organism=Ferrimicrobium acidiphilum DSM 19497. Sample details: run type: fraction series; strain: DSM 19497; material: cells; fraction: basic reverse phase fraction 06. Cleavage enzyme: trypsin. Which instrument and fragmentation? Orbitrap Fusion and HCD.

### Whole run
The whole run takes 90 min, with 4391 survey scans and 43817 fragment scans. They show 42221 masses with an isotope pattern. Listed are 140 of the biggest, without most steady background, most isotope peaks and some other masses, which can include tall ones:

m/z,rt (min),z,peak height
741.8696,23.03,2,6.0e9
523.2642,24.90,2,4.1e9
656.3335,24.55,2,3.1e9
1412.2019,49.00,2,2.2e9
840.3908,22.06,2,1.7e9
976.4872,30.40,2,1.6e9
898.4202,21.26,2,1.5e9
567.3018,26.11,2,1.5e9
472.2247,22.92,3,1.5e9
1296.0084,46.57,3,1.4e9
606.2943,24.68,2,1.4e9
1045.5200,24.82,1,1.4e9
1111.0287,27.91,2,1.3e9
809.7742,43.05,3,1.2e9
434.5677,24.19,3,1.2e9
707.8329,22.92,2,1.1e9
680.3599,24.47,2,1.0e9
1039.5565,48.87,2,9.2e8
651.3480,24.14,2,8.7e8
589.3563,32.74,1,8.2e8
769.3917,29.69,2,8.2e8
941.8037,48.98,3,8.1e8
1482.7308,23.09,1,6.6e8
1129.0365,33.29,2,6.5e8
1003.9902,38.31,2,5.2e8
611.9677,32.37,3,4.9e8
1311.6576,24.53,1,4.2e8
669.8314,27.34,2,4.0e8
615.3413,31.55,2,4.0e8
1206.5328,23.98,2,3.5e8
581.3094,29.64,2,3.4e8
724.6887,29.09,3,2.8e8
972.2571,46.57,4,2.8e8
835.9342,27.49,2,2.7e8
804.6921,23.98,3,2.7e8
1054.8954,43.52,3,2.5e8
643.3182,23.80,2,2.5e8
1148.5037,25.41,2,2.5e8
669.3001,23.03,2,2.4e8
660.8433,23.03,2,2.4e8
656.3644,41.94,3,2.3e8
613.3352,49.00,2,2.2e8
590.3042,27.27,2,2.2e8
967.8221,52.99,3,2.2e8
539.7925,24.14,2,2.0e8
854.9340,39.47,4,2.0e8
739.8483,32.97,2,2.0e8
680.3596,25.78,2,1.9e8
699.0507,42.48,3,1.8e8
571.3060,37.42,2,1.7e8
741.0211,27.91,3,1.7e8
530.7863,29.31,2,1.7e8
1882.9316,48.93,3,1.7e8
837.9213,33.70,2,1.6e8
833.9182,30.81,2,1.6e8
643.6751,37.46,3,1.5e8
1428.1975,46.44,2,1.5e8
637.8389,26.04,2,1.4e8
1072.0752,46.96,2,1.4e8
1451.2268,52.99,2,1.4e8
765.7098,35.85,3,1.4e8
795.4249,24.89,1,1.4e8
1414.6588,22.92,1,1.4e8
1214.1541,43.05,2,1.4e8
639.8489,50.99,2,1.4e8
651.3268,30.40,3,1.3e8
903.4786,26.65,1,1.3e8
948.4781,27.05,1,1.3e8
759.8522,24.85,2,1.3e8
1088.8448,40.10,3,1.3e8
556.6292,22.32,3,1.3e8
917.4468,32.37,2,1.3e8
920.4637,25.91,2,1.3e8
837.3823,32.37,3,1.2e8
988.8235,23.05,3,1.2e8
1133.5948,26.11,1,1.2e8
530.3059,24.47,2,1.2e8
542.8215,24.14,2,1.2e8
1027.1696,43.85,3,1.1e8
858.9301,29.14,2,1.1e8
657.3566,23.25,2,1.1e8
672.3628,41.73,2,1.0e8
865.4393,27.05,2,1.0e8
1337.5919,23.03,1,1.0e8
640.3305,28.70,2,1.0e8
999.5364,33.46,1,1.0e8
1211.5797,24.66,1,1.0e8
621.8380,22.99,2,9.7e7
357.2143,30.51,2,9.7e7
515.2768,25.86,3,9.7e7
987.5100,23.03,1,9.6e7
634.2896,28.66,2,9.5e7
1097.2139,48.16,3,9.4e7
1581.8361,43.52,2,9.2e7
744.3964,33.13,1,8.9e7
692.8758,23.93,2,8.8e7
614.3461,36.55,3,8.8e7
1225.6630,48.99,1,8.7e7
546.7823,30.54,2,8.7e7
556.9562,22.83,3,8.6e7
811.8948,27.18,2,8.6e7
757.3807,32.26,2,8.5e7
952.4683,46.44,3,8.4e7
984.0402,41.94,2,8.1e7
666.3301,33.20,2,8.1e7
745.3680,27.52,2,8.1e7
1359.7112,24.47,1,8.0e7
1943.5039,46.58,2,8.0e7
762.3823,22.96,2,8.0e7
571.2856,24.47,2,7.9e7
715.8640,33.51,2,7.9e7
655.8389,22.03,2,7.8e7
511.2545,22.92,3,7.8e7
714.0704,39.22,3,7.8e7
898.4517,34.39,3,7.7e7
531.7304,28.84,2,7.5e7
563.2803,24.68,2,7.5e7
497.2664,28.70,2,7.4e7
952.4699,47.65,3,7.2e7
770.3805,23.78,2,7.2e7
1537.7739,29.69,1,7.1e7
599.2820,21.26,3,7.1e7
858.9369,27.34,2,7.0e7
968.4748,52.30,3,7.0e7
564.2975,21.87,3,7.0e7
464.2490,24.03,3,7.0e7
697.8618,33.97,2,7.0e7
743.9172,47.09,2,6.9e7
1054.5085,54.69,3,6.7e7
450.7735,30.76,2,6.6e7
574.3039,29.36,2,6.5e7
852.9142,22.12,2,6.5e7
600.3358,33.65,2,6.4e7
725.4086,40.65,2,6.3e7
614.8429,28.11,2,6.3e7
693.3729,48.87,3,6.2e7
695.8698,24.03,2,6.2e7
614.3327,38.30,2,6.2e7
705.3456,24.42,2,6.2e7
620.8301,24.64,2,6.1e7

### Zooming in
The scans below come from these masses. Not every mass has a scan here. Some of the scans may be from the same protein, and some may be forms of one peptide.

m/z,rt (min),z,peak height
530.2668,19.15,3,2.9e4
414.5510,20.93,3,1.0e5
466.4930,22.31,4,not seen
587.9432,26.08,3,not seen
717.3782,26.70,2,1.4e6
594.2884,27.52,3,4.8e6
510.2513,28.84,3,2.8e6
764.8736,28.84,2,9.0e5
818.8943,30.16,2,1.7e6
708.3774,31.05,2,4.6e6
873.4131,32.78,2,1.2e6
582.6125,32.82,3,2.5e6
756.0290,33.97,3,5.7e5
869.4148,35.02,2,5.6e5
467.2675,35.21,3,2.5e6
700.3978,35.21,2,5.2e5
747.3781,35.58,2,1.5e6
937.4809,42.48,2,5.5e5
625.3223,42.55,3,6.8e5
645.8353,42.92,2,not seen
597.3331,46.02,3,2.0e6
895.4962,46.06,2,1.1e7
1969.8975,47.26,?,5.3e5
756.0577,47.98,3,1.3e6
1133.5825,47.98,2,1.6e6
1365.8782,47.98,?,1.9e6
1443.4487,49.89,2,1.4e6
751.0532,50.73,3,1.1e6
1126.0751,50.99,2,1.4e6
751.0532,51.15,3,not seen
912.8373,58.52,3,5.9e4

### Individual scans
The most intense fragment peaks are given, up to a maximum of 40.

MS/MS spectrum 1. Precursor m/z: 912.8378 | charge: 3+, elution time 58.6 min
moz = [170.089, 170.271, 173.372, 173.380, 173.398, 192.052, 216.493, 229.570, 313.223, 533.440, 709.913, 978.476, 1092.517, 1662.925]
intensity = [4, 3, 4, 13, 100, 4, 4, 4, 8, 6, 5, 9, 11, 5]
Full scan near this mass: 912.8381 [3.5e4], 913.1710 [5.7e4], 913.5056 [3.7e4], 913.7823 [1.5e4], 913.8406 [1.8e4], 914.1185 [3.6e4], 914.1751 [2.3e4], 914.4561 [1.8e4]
Possible identities:
1. IGGIPVVLAELLDAGLLNGDC(cam)LTVTGR [60%]
Assigned peaks:
978.476 y9
1092.517 y10

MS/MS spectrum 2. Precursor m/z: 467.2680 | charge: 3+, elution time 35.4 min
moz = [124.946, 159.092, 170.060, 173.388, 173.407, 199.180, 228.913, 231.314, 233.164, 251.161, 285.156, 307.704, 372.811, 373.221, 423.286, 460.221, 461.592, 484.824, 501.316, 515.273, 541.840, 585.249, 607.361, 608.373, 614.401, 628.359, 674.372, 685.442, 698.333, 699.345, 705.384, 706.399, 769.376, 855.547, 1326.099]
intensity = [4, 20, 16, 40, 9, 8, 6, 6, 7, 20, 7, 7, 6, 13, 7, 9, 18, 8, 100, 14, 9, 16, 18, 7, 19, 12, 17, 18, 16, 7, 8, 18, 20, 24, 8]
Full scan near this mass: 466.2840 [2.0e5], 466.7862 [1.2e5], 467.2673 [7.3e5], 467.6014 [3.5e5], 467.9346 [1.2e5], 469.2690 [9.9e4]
Possible identities:
1. WMNLGLALPTRK [99%]
Assigned peaks:
159.092 imm. W
251.161 y4^2
285.156 NLG internal
307.704 y5^2
461.592 precursor-NH3^3
484.824 y9^2
501.316 y4
541.840 y10^2
585.249 b5-NH3
607.361 y11^2
614.401 y5
685.442 y6
698.333 b6-NH3
769.376 b7-NH3
855.547 y8

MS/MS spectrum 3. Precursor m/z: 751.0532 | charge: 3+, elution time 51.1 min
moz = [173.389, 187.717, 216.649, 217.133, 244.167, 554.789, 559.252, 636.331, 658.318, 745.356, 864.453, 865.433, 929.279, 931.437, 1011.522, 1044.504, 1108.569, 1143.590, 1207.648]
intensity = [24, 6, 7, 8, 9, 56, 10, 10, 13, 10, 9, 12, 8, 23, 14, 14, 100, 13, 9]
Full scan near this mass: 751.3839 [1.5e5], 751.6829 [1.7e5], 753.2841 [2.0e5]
Possible identities:
1. AAMVLSGDWLVPFLN(deam)QTYPK [65%]
2. AAMVLSGDWLVPFLNQ(deam)TYPK [20%]
Assigned peaks for the leading candidate:
244.167 y2
554.789 y9^2
636.331 y5
745.356 b8
864.453 y7
931.437 b9
1011.522 y8
1044.504 b10
1108.569 y9
1143.590 b11
1207.648 y10

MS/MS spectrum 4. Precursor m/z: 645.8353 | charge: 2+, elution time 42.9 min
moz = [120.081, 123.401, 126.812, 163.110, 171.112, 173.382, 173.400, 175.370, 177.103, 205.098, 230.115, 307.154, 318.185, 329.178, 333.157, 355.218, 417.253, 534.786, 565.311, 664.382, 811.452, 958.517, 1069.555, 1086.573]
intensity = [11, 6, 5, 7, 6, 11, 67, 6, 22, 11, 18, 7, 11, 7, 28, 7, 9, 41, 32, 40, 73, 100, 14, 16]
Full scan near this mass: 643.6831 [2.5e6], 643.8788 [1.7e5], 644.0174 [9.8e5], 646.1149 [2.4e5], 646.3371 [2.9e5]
Possible identities:
1. GFQFFVNLYR [99%]
Assigned peaks:
120.081 imm. F
177.103 a2
205.098 b2
333.157 b3
565.311 y4
664.382 y5
811.452 y6
958.517 y7
1069.555 y8-NH3
1086.573 y8

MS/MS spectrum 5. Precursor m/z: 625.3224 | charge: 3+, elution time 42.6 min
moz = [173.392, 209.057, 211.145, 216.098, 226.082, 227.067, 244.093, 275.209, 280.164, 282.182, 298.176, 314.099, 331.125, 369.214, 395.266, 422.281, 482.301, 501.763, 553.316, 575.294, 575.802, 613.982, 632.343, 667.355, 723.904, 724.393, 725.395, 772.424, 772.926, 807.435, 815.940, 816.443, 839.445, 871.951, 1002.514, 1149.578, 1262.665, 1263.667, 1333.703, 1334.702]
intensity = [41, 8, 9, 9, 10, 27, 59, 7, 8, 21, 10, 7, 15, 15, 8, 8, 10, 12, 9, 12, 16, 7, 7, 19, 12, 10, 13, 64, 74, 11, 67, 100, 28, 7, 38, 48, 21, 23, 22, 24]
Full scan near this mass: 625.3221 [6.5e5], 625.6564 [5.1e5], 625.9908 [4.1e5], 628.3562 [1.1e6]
Possible identities:
1. DQSPLALFYNTAMFKK [99%]
Assigned peaks:
211.145 PL internal
216.098 a2
226.082 b2-H2O
227.067 b2-NH3
244.093 b2
275.209 y2
280.164 SPL-H2O internal
282.182 PLA internal
298.176 SPL internal
314.099 b3-NH3
331.125 b3
369.214 SPLA internal
395.266 PLAL internal
422.281 y3
501.763 y8^2
553.316 y4
575.294 y9^2
575.802 y9^2 M+1
667.355 y11^2
723.904 y12^2
725.395 b7
772.424 y13^2
772.926 y13^2 M+1
807.435 y14-NH3^2
815.940 y14^2
816.443 y14^2 M+1
839.445 y7
1002.514 y8
1149.578 b10
1262.665 y10
1263.667 y10 M+1
1333.703 y11
1334.702 y11 M+1

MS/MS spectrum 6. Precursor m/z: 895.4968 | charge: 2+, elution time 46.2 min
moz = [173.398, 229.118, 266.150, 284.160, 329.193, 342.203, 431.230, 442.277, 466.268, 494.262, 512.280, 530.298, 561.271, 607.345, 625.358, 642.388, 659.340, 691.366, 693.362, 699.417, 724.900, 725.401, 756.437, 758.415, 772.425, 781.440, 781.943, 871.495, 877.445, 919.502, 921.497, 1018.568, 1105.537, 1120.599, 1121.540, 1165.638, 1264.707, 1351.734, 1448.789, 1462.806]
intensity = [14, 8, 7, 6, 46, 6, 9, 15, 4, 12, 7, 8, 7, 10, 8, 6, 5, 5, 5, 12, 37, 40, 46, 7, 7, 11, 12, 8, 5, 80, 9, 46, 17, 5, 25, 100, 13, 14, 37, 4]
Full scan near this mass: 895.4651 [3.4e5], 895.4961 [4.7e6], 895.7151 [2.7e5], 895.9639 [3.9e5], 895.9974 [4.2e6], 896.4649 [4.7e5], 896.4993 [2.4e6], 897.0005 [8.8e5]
Possible identities:
1. LDLPSVFVYGGSILPGR [99%]
Assigned peaks:
229.118 b2
266.150 PSV-H2O internal
284.160 PSV internal
329.193 y3
342.203 b3
431.230 PSVF internal
442.277 y4
530.298 PSVFV internal
607.345 b6-H2O
625.358 b6
642.388 y6
693.362 PSVFVY internal
699.417 y7
724.900 y14^2
725.401 y14^2 M+1
756.437 y8
772.425 b7
781.440 y15^2
781.943 y15^2 M+1
871.495 b8
919.502 y9
1018.568 y10
1165.638 y11
1264.707 y12
1351.734 y13
1448.789 y14

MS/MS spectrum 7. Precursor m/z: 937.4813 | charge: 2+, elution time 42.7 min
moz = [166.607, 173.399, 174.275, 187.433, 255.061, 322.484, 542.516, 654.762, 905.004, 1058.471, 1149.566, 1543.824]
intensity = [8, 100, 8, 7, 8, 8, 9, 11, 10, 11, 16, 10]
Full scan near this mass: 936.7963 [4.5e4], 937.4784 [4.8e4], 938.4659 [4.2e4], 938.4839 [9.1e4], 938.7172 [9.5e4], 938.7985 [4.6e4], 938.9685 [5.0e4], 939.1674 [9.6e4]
Possible identities:
1. DQSPLALFYNTAMFKK [60%]
Assigned peaks:
1149.566 b10
1543.824 y13

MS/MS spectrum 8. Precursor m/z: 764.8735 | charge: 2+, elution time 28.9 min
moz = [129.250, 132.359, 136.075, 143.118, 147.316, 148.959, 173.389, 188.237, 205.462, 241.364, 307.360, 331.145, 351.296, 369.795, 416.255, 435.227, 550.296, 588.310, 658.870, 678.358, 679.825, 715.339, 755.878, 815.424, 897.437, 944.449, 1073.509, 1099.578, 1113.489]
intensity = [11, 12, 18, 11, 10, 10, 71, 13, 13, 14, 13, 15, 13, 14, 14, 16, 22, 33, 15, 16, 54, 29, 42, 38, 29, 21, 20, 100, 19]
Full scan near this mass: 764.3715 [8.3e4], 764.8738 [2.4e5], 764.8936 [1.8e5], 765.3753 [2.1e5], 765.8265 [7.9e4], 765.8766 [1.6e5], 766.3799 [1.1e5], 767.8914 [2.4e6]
Possible identities:
1. VAGLDQ(deam)EHFDGIAR [98%]
Assigned peaks:
143.118 a2
416.255 y4
678.358 y6
679.825 y12^2
715.339 y13^2
755.878 precursor-H2O^2
815.424 y7
944.449 y8
1073.509 y9
1113.489 b10

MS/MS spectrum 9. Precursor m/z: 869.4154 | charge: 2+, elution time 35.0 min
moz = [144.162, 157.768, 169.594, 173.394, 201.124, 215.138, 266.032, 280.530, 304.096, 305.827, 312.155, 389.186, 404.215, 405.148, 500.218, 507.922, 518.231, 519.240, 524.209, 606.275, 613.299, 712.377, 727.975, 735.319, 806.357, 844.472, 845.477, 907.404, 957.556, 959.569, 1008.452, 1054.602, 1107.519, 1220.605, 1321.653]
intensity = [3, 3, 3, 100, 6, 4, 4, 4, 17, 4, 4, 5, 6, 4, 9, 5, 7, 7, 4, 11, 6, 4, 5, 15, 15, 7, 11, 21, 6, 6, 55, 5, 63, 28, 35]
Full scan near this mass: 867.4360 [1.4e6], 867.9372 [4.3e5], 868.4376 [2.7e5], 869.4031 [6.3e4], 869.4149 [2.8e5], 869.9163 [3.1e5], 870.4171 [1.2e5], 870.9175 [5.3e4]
Possible identities:
1. GMDITIVTTAESDAQ(deam)GK [95%]
Assigned peaks:
201.124 VT internal
215.138 IT internal
304.096 b3
404.215 y4
500.218 b5-H2O
518.231 b5
519.240 y5
606.275 y6
613.299 b6-H2O
712.377 b7-H2O
735.319 y7
806.357 y8
907.404 y9
1008.452 y10
1107.519 y11
1220.605 y12
1321.653 y13

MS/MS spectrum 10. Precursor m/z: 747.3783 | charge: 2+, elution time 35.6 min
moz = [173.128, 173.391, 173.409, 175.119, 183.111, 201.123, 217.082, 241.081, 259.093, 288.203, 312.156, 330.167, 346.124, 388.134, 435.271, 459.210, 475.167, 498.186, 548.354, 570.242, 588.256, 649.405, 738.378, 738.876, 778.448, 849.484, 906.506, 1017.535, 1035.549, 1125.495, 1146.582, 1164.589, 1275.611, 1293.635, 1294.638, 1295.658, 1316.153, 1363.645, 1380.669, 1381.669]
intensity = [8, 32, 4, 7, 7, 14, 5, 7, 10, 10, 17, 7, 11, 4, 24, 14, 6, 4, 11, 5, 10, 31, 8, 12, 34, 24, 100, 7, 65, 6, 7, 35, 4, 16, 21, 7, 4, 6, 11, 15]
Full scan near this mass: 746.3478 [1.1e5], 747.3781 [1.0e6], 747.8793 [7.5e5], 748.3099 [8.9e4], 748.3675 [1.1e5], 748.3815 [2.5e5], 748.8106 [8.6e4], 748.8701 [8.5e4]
Possible identities:
1. LSEEEGAETLFLR [99%]
Assigned peaks:
173.128 a2
175.119 y1
183.111 b2-H2O
201.123 b2
217.082 SE internal
241.081 EE-H2O internal
259.093 EE internal
288.203 y2
312.156 b3-H2O
330.167 b3
346.124 SEE internal
388.134 EEE internal
435.271 y3
459.210 b4
475.167 SEEE internal
548.354 y4
570.242 b5-H2O
588.256 b5
649.405 y5
738.378 precursor-H2O^2
738.876 precursor-H2O^2 M+1
778.448 y6
849.484 y7
906.506 y8
1017.535 y9-H2O
1035.549 y9
1146.582 y10-H2O
1164.589 y10
1293.635 y11
1294.638 y11 M+1
1363.645 y12-NH3
1380.669 y12
1381.669 y12 M+1

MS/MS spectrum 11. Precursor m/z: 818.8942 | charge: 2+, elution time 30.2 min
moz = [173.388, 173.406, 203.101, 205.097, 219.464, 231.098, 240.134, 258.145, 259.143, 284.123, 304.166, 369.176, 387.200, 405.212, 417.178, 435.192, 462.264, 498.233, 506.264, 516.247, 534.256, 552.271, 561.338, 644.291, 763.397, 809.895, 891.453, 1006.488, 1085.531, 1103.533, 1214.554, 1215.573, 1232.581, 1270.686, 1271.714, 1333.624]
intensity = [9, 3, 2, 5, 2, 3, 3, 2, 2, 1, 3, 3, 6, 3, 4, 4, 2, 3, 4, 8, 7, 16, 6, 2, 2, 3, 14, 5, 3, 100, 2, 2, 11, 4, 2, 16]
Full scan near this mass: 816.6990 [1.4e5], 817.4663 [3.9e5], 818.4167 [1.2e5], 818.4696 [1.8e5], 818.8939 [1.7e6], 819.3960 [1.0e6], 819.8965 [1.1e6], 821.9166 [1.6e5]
Possible identities:
1. FGVTEPDAGSDVSSLR [99%]
Assigned peaks:
203.101 TE-CO internal
205.097 b2
231.098 TE internal
240.134 GVT-H2O internal
258.145 GVT internal
284.123 PDA internal
304.166 b3
387.200 b4-H2O
405.212 b4
462.264 y4
506.264 a5
516.247 b5-H2O
534.256 b5
552.271 y11^2
561.338 y5
763.397 y7
809.895 precursor-H2O^2
891.453 y9
1006.488 y10
1085.531 y11-H2O
1103.533 y11
1214.554 y12-H2O
1232.581 y12
1333.624 y13

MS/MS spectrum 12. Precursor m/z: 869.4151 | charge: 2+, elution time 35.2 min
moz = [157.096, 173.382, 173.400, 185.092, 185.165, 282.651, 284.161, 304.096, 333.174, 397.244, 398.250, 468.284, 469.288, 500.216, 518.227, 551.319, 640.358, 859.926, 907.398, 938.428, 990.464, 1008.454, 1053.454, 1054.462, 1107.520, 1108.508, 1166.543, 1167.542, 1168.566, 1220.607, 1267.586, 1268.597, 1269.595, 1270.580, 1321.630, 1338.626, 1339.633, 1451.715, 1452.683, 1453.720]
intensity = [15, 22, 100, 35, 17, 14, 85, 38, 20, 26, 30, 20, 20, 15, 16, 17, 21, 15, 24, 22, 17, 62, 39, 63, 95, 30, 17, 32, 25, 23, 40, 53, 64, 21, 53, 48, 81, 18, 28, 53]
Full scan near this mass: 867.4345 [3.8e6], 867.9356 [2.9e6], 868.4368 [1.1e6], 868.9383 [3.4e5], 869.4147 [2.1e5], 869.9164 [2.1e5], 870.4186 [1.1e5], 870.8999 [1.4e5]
The same precursor as scan 9 and at about the same time. The peaks in common include scan 9's b3, b5, y9, y10, y11, y12 and y13.
Possible identities:
1. GMDITIVTTAESDAQ(deam)GK [85%]
Assigned peaks:
304.096 b3
333.174 y3
500.216 b5-H2O
518.227 b5
907.398 y9
1008.454 y10
1107.520 y11
1220.607 y12
1321.630 y13

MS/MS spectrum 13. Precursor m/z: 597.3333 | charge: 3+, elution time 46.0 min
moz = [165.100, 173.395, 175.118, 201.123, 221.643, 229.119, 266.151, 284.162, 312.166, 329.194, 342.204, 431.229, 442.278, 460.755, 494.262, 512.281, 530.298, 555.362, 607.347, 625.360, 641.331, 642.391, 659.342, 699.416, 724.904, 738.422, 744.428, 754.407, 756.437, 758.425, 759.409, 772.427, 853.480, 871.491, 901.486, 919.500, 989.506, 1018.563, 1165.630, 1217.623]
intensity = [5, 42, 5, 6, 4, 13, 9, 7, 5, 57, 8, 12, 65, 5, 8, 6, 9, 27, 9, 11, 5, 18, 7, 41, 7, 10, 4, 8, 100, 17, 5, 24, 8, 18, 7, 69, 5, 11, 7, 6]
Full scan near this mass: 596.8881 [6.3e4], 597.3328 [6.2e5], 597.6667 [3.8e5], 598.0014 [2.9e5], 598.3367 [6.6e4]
The same neutral mass as scan 6, in a different charge state and at about the same time. Shared peaks include scan 6's y4, y6, y7, y8, y9, y10, y11 and y14^2.
Possible identities:
1. LDLPSVFVYGGSILPGR [99%]
Assigned peaks:
165.100 y3^2
175.118 y1
201.123 a2
221.643 y4^2
229.119 b2
266.151 PSV-H2O internal
284.162 PSV internal
312.166 y3-NH3
329.194 y3
342.204 b3
431.229 PSVF internal
442.278 y4
530.298 PSVFV internal
555.362 y5
607.347 b6-H2O
625.360 b6
642.391 y6
699.416 y7
724.904 y14^2
738.422 y8-H2O
744.428 a7
754.407 b7-H2O
756.437 y8
772.427 b7
853.480 b8-H2O
871.491 b8
901.486 y9-H2O
919.500 y9
1018.563 y10
1165.630 y11
1217.623 b12-H2O

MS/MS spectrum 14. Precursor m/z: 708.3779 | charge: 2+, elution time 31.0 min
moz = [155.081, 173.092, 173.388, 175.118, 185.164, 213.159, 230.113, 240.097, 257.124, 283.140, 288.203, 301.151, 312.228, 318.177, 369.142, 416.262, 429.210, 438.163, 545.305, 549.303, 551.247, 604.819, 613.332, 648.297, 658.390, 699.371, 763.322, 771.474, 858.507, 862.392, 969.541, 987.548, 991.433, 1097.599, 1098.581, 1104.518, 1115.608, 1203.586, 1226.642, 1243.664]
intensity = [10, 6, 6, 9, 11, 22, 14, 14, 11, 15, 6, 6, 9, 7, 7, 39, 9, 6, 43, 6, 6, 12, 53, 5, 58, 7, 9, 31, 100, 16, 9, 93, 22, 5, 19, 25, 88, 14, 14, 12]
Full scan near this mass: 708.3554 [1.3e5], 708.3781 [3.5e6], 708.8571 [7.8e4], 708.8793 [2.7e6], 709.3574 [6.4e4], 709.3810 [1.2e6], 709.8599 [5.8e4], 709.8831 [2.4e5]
Possible identities:
1. ATQQQ(deam)SLLEGAIR [99%]
Assigned peaks:
155.081 b2-H2O
173.092 b2
175.118 y1
230.113 TQ internal
257.124 QQ internal
283.140 b3-H2O
288.203 y2
301.151 b3
416.262 y4
429.210 b4
545.305 y5
549.303 y10-H2O^2
613.332 y11-H2O^2
658.390 y6
699.371 precursor-H2O^2
771.474 y7
858.507 y8
969.541 y9-H2O
987.548 y9
1097.599 y10-H2O
1098.581 y10-NH3
1115.608 y10
1226.642 y11-NH3
1243.664 y11

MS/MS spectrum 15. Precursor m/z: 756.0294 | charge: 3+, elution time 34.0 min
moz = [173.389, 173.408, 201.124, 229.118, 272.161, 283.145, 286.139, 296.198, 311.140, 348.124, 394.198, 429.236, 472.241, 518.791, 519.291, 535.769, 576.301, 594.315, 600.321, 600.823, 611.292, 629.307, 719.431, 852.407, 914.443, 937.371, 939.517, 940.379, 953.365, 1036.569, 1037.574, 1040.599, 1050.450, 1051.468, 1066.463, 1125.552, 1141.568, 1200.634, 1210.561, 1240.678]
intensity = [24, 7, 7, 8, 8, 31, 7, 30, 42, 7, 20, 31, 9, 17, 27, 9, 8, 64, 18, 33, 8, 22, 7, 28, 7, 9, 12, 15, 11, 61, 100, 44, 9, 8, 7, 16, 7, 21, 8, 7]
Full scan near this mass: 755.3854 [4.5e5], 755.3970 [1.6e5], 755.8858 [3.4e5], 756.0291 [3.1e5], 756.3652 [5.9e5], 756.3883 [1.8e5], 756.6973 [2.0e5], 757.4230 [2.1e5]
Possible identities:
1. HGYATVPTSVGASWGGQAFGMGK [60%]
Assigned peaks:
535.769 b11^2
611.292 b6-H2O
629.307 b6
852.407 y9
914.443 b9
1141.568 b12

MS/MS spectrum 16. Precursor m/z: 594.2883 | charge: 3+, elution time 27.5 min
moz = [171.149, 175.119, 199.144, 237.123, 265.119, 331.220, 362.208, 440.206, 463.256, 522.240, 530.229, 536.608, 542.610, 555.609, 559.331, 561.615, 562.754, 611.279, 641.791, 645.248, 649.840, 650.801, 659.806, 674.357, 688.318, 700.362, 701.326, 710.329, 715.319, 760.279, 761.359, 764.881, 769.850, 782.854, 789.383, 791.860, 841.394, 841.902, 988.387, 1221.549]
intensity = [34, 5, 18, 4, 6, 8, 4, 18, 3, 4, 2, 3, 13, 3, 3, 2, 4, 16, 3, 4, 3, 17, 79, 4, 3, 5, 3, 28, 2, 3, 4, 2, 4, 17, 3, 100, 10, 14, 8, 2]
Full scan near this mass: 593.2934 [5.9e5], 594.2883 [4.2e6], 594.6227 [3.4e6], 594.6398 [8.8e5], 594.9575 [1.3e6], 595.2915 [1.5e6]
Possible identities:
1. VVYTPPGYDDDLDRR [99%]
Assigned peaks:
171.149 a2
175.119 y1
199.144 b2
237.123 YT-CO internal
265.119 YT internal
331.220 y2
362.208 b3
463.256 b4
530.229 PPGYD internal
559.331 y4
562.754 y9^2
611.279 y10^2
645.248 PPGYDD internal
650.801 y11-H2O^2
659.806 y11^2
674.357 y5
701.326 y12-H2O^2
710.329 y12^2
782.854 y13-H2O^2
789.383 y6
791.860 y13^2
841.394 y14^2
841.902 y14^2 M+1
1221.549 y10

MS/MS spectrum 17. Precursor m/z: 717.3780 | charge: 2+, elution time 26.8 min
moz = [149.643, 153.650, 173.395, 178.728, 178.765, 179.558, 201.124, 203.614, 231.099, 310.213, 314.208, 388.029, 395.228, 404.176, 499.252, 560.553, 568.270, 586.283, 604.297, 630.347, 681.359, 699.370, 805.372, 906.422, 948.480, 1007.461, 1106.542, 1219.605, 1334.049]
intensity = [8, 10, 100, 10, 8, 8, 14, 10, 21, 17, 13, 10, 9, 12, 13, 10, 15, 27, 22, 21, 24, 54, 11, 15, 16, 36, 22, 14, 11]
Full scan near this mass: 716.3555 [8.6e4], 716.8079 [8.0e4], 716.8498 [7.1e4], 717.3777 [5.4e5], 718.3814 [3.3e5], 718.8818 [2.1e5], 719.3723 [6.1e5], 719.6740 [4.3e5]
Possible identities:
1. ITIVTTAESDAQGK [90%]
Assigned peaks:
310.213 b3-H2O
314.208 TIV internal
805.372 y8
906.422 y9
1007.461 y10
1106.542 y11
1219.605 y12

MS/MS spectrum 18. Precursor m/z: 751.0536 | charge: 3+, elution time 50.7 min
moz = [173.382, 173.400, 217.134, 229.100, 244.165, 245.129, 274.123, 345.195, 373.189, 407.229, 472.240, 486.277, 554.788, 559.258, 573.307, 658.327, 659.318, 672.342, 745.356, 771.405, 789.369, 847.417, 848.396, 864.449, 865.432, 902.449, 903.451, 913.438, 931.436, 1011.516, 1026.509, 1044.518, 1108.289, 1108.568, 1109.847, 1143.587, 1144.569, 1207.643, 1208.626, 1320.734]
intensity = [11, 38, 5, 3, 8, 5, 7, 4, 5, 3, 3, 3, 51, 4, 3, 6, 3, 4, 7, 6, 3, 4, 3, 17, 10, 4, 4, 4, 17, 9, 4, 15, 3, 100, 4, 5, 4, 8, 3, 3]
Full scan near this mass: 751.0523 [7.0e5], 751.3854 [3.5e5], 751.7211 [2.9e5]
Possible identities:
1. AAMVLSGDWLVPFLNQ(deam)TYPK [65%]
2. AAMVLSGDWLVPFLN(deam)QTYPK [30%]
Assigned peaks for the leading candidate:
217.134 PF-CO internal
244.165 y2
245.129 PF internal
274.123 b3
345.195 a4
373.189 b4
407.229 y3
486.277 b5
554.788 y9^2
573.307 b6
745.356 b8
847.417 y7-NH3
864.449 y7
931.436 b9
1011.516 y8
1026.509 b10-H2O
1044.518 b10
1108.568 y9
1143.587 b11
1207.643 y10

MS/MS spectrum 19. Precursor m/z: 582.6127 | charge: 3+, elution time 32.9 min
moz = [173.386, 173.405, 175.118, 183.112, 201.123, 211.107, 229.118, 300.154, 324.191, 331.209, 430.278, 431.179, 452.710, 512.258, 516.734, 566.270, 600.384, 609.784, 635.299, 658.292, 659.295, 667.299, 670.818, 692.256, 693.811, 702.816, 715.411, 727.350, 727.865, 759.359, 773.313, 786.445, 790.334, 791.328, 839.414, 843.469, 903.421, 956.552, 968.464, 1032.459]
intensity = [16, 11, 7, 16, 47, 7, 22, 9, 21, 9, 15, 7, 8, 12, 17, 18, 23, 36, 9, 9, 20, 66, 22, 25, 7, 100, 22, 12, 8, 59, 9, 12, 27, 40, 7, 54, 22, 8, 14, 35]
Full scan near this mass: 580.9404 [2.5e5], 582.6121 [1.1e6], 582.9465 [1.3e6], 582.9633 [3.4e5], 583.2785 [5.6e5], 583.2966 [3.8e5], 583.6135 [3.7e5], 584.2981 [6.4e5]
Possible identities:
1. EVIADSVELMM(ox)HAER [98%]
Assigned peaks:
175.118 y1
201.123 a2
211.107 b2-H2O
229.118 b2
300.154 IAD internal
324.191 b3-H2O
431.179 DSVE internal
512.258 y4
516.734 y8^2
566.270 y9^2
609.784 y10^2
635.299 y11-CH4SO^2
658.292 y11-H2O^2
659.295 y5
667.299 y11^2
670.818 y12-CH4SO^2
693.811 y12-H2O^2
702.816 y12^2
759.359 y13^2
773.313 y6-NH3
790.334 y6
839.414 y7-CH4SO
903.421 y7
968.464 y8-CH4SO
1032.459 y8
Likely also present: M(ox)QSEAEVLGADGIVGVR, 3+, precursor 582.96. Ions: y3 331.209, y4 430.278, y6 600.384, b6 692.256, y7 715.411, y8 786.445, b7 791.328, y9 843.469, y10 956.552

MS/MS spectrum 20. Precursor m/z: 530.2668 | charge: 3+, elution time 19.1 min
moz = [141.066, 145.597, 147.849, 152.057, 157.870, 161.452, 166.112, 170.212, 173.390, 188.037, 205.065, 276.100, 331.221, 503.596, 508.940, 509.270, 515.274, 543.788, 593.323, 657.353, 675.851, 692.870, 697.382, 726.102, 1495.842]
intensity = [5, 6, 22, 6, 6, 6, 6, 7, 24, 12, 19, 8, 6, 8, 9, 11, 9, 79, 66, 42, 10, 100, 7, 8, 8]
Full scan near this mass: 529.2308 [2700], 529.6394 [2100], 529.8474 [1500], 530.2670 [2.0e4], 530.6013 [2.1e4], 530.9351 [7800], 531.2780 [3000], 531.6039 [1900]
Possible identities:
1. GM(ox)AQVGSASAPAVDRR [90%]
Assigned peaks:
141.066 b2-CH4SO
166.112 y2^2
205.065 b2
276.100 b3
331.221 y2
515.274 y10^2
543.788 y11^2
593.323 y12^2
657.353 y13^2
692.870 y14^2

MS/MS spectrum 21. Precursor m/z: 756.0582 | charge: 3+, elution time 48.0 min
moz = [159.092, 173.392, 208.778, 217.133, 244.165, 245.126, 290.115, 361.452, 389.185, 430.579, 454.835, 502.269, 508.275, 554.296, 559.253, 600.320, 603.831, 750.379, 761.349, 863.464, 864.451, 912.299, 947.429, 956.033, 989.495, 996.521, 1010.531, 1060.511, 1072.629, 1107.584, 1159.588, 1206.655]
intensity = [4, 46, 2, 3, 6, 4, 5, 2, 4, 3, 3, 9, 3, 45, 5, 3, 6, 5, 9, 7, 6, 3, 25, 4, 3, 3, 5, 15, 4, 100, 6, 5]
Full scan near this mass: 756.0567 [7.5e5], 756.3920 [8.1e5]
Possible identities:
1. AAM(ox)VLSGDWLVPFLNQTYPK [99%]
Assigned peaks:
159.092 imm. W
217.133 PF-CO internal
244.165 y2
245.126 PF internal
290.115 b3
389.185 b4
502.269 b5
508.275 y4
554.296 y9^2
603.831 y10^2
750.379 y6
761.349 b8
863.464 y7
947.429 b9
996.521 b10-CH4SO
1010.531 y8
1060.511 b10
1107.584 y9
1159.588 b11
1206.655 y10

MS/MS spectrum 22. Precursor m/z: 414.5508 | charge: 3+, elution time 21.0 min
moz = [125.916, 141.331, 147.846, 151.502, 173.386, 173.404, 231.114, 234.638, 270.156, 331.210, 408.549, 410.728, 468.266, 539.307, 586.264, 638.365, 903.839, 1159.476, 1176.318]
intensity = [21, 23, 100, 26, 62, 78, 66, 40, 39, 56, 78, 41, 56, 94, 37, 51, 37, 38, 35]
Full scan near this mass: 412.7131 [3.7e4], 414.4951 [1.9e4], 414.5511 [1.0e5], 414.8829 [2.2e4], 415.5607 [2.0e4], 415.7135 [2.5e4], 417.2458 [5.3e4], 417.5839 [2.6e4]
Possible identities:
1. QFEQAVAHGVR [90%]
Assigned peaks:
234.638 y4^2
270.156 y5^2
331.210 y3
408.549 precursor-H2O^3
410.728 y8-NH3^2
468.266 y4
539.307 y5
586.264 b5-H2O
638.365 y6

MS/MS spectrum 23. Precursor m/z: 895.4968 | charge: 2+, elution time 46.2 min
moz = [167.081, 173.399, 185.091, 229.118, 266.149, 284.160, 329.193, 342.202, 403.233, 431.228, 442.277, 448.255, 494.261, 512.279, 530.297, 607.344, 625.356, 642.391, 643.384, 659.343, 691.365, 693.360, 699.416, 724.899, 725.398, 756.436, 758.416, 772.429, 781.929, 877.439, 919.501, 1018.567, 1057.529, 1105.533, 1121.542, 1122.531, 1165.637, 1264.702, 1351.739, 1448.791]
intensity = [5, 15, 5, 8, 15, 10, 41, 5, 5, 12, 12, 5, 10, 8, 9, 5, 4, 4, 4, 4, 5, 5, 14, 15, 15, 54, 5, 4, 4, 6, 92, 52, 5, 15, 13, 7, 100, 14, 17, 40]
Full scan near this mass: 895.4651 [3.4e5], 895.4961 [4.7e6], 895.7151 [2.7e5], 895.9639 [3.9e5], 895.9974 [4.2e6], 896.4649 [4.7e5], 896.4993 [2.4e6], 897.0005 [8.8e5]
Same precursor as scan 6 and at about the same time. Shared peaks include scan 6's y8, y9, y10, y11, y12, y13, y14 and y14^2.
Possible identities:
1. LDLPSVFVYGGSILPGR [99%]
Assigned peaks:
167.081 PS-H2O internal
185.091 PS internal
229.118 b2
266.149 PSV-H2O internal
284.160 PSV internal
329.193 y3
342.202 b3
431.228 PSVF internal
442.277 y4
530.297 PSVFV internal
607.344 b6-H2O
625.356 b6
642.391 y6
693.360 PSVFVY internal
699.416 y7
724.899 y14^2
725.398 y14^2 M+1
756.436 y8
772.429 b7
919.501 y9
1018.567 y10
1165.637 y11
1264.702 y12
1351.739 y13
1448.791 y14

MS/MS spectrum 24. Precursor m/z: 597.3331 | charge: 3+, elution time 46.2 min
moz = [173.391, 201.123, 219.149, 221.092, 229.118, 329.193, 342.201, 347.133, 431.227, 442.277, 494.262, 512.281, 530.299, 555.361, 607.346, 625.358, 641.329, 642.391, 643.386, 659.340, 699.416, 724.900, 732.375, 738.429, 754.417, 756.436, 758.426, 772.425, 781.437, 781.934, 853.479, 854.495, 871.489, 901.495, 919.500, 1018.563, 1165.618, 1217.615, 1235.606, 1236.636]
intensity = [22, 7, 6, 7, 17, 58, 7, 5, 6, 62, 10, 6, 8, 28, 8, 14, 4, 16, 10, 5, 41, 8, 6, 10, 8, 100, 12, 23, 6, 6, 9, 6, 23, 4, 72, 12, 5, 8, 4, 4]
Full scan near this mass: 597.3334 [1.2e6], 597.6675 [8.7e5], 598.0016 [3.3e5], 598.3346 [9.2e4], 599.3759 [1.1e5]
Same precursor as scan 13 and at about the same time. Recurring here: that scan's y5, y6, y7, y8, y9, y10, y11 and y14^2.
Possible identities:
1. LDLPSVFVYGGSILPGR [99%]
Assigned peaks:
201.123 a2
221.092 YG internal
229.118 b2
329.193 y3
342.201 b3
431.227 PSVF internal
442.277 y4
530.299 PSVFV internal
555.361 y5
607.346 b6-H2O
625.358 b6
642.391 y6
699.416 y7
724.900 y14^2
738.429 y8-H2O
754.417 b7-H2O
756.436 y8
772.425 b7
781.437 y15^2
781.934 y15^2 M+1
853.479 b8-H2O
871.489 b8
901.495 y9-H2O
919.500 y9
1018.563 y10
1165.618 y11
1217.615 b12-H2O

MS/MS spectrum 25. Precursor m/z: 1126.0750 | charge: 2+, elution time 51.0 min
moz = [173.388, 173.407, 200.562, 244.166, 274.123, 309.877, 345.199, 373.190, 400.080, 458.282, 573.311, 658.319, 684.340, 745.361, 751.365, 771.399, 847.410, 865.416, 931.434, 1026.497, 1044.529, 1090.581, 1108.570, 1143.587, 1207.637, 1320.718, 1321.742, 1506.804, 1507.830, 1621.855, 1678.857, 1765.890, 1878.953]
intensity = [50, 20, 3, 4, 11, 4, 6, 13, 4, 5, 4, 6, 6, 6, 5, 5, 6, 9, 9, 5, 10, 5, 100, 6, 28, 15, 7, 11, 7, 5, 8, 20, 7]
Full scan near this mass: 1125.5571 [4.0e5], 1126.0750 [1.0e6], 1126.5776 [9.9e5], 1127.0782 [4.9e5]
Possible identities:
1. AAMVLSGDWLVPFLNQ(deam)TYPK [60%]
2. AAMVLSGDWLVPFLN(deam)QTYPK [40%]
Assigned peaks for the leading candidate:
244.166 y2
274.123 b3
345.199 a4
373.190 b4
573.311 b6
745.361 b8
751.365 y6
847.410 y7-NH3
931.434 b9
1026.497 b10-H2O
1044.529 b10
1108.570 y9
1143.587 b11
1207.637 y10
1320.718 y11
1506.804 y12
1621.855 y13
1678.857 y14
1765.890 y15
1878.953 y16

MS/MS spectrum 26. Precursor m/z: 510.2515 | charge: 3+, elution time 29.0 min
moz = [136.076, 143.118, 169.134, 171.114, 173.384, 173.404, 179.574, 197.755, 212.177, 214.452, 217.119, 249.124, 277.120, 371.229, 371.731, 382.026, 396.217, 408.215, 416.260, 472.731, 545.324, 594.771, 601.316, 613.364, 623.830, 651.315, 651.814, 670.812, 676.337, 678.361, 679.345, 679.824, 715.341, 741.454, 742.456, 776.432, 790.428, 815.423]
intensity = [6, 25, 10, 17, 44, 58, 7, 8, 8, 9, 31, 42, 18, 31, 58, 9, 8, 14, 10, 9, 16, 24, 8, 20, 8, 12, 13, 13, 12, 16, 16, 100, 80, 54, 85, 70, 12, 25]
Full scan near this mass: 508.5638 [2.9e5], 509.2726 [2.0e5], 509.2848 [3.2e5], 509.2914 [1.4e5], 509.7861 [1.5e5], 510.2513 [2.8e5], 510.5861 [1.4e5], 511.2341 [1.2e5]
Same neutral mass as scan 8, at another charge and at about the same time. Recurring here: scan 8's y4, y6, y7, y12^2 and y13^2.
Possible identities:
1. VAGLDQ(deam)EHFDGIAR [95%]
Assigned peaks:
143.118 a2
171.114 b2
408.215 y7^2
416.260 y4
472.731 y8^2
594.771 y10^2
651.315 y11^2
651.814 y11^2 M+1
670.812 y12-H2O^2
678.361 y6
679.824 y12^2
715.341 y13^2
815.423 y7

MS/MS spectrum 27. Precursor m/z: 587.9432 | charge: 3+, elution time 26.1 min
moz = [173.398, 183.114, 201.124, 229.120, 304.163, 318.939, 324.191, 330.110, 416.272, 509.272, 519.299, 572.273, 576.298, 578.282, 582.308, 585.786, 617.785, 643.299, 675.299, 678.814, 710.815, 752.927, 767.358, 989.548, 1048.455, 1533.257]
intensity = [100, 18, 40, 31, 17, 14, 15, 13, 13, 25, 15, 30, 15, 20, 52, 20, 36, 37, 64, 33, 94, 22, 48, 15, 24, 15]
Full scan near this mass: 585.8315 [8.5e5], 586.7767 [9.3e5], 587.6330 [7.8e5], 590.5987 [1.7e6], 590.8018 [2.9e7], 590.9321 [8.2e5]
Compared with scan 19, the neutral mass is about 15.99 Da heavier. Shared peaks include scan 19's b2. Moved by the same mass, divided by the ion's charge: scan 19's y8 to 1048.455, y10^2 to 617.785, y11^2 to 675.299, y12^2 to 710.815, y13^2 to 767.358.
Possible identities:
1. EVIADSVELM(ox)M(ox)HAER [90%]
Assigned peaks:
201.124 a2
229.120 b2
304.163 y2
324.191 b3-H2O
585.786 y10-CH4SO^2
617.785 y10^2
643.299 y11-CH4SO^2
675.299 y11^2
678.814 y12-CH4SO^2
710.815 y12^2
767.358 y13^2
1048.455 y8

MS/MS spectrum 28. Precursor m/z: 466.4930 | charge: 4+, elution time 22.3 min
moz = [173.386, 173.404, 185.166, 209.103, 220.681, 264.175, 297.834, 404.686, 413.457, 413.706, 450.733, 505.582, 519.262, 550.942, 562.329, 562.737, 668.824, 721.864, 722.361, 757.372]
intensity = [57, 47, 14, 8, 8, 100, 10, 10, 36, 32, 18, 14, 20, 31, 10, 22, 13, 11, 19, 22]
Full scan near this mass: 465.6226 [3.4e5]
Possible identities: no confident match

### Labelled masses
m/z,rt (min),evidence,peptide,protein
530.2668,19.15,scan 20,GM(ox)AQVGSASAPAVDRR,ilvD
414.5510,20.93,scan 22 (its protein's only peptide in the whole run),QFEQAVAHGVR,NADH:ubiquinone reductase (non-electrogenic) (A0A0D8FW41) (rests on one peptide)
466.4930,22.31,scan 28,unlabelled,-
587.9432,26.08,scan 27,EVIADSVELM(ox)M(ox)HAER,ilvD
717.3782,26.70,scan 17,ITIVTTAESDAQGK,rplE
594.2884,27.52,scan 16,VVYTPPGYDDDLDRR,axe1-6A
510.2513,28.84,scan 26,VAGLDQ(deam)EHFDGIAR,ilvD
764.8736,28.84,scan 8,VAGLDQ(deam)EHFDGIAR,ilvD
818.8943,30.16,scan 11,FGVTEPDAGSDVSSLR,acdA4
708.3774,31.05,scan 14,ATQQQ(deam)SLLEGAIR,rplE
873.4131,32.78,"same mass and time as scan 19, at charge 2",EVIADSVELMM(ox)HAER,ilvD
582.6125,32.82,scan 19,EVIADSVELMM(ox)HAER,ilvD
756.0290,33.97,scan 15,HGYATVPTSVGASWGGQAFGMGK (uncertain),"msmE, if the peptide is right"
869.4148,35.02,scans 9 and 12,GMDITIVTTAESDAQ(deam)GK,rplE
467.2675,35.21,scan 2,WMNLGLALPTRK,msmE
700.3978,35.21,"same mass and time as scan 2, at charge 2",WMNLGLALPTRK,msmE
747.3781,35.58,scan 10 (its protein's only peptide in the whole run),LSEEEGAETLFLR,erpA (rests on one peptide)
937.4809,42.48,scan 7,DQSPLALFYNTAMFKK (uncertain),"msmE, if the peptide is right"
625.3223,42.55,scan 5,DQSPLALFYNTAMFKK,msmE
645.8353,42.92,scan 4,GFQFFVNLYR,msmE
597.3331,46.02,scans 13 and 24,LDLPSVFVYGGSILPGR,ilvD
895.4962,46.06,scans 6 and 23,LDLPSVFVYGGSILPGR,ilvD
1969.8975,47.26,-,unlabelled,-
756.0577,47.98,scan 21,AAM(ox)VLSGDWLVPFLNQTYPK,msmE
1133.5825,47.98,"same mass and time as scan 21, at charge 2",AAM(ox)VLSGDWLVPFLNQTYPK,msmE
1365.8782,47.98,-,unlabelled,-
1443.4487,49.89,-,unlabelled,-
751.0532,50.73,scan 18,AAMVLSGDWLVPFLNQ(deam)TYPK (site uncertain),msmE
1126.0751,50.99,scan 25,AAMVLSGDWLVPFLNQ(deam)TYPK (site uncertain),msmE
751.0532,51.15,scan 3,AAMVLSGDWLVPFLN(deam)QTYPK (site uncertain),msmE
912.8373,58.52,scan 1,IGGIPVVLAELLDAGLLNGDC(cam)LTVTGR (uncertain),"ilvD, if the peptide is right"

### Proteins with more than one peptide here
- Scans 2, 3, 4, 5, 18, 21 and 25: 4 peptides of Multiple sugar-binding protein (msmE, A0A0D8FU92). These scans cover residues 117-132, 200-209, 233-252 and 304-315 of its 389 residues. Scans 7 and 15 may belong here too.
- Scans 6, 8, 13, 19, 20, 23, 24, 26 and 27: 4 peptides of Dihydroxy-acid dehydratase (ilvD, A0A0D8FWM1). These scans cover residues 103-117, 141-157, 216-231 and 399-412 of its 561 residues. Scan 1 may belong here too.
- Scans 9, 12, 14 and 17: 3 peptides of Large ribosomal subunit protein uL5 (rplE, A0A0D8FXN9). These scans cover residues 50-62 and 158-174 of its 189 residues.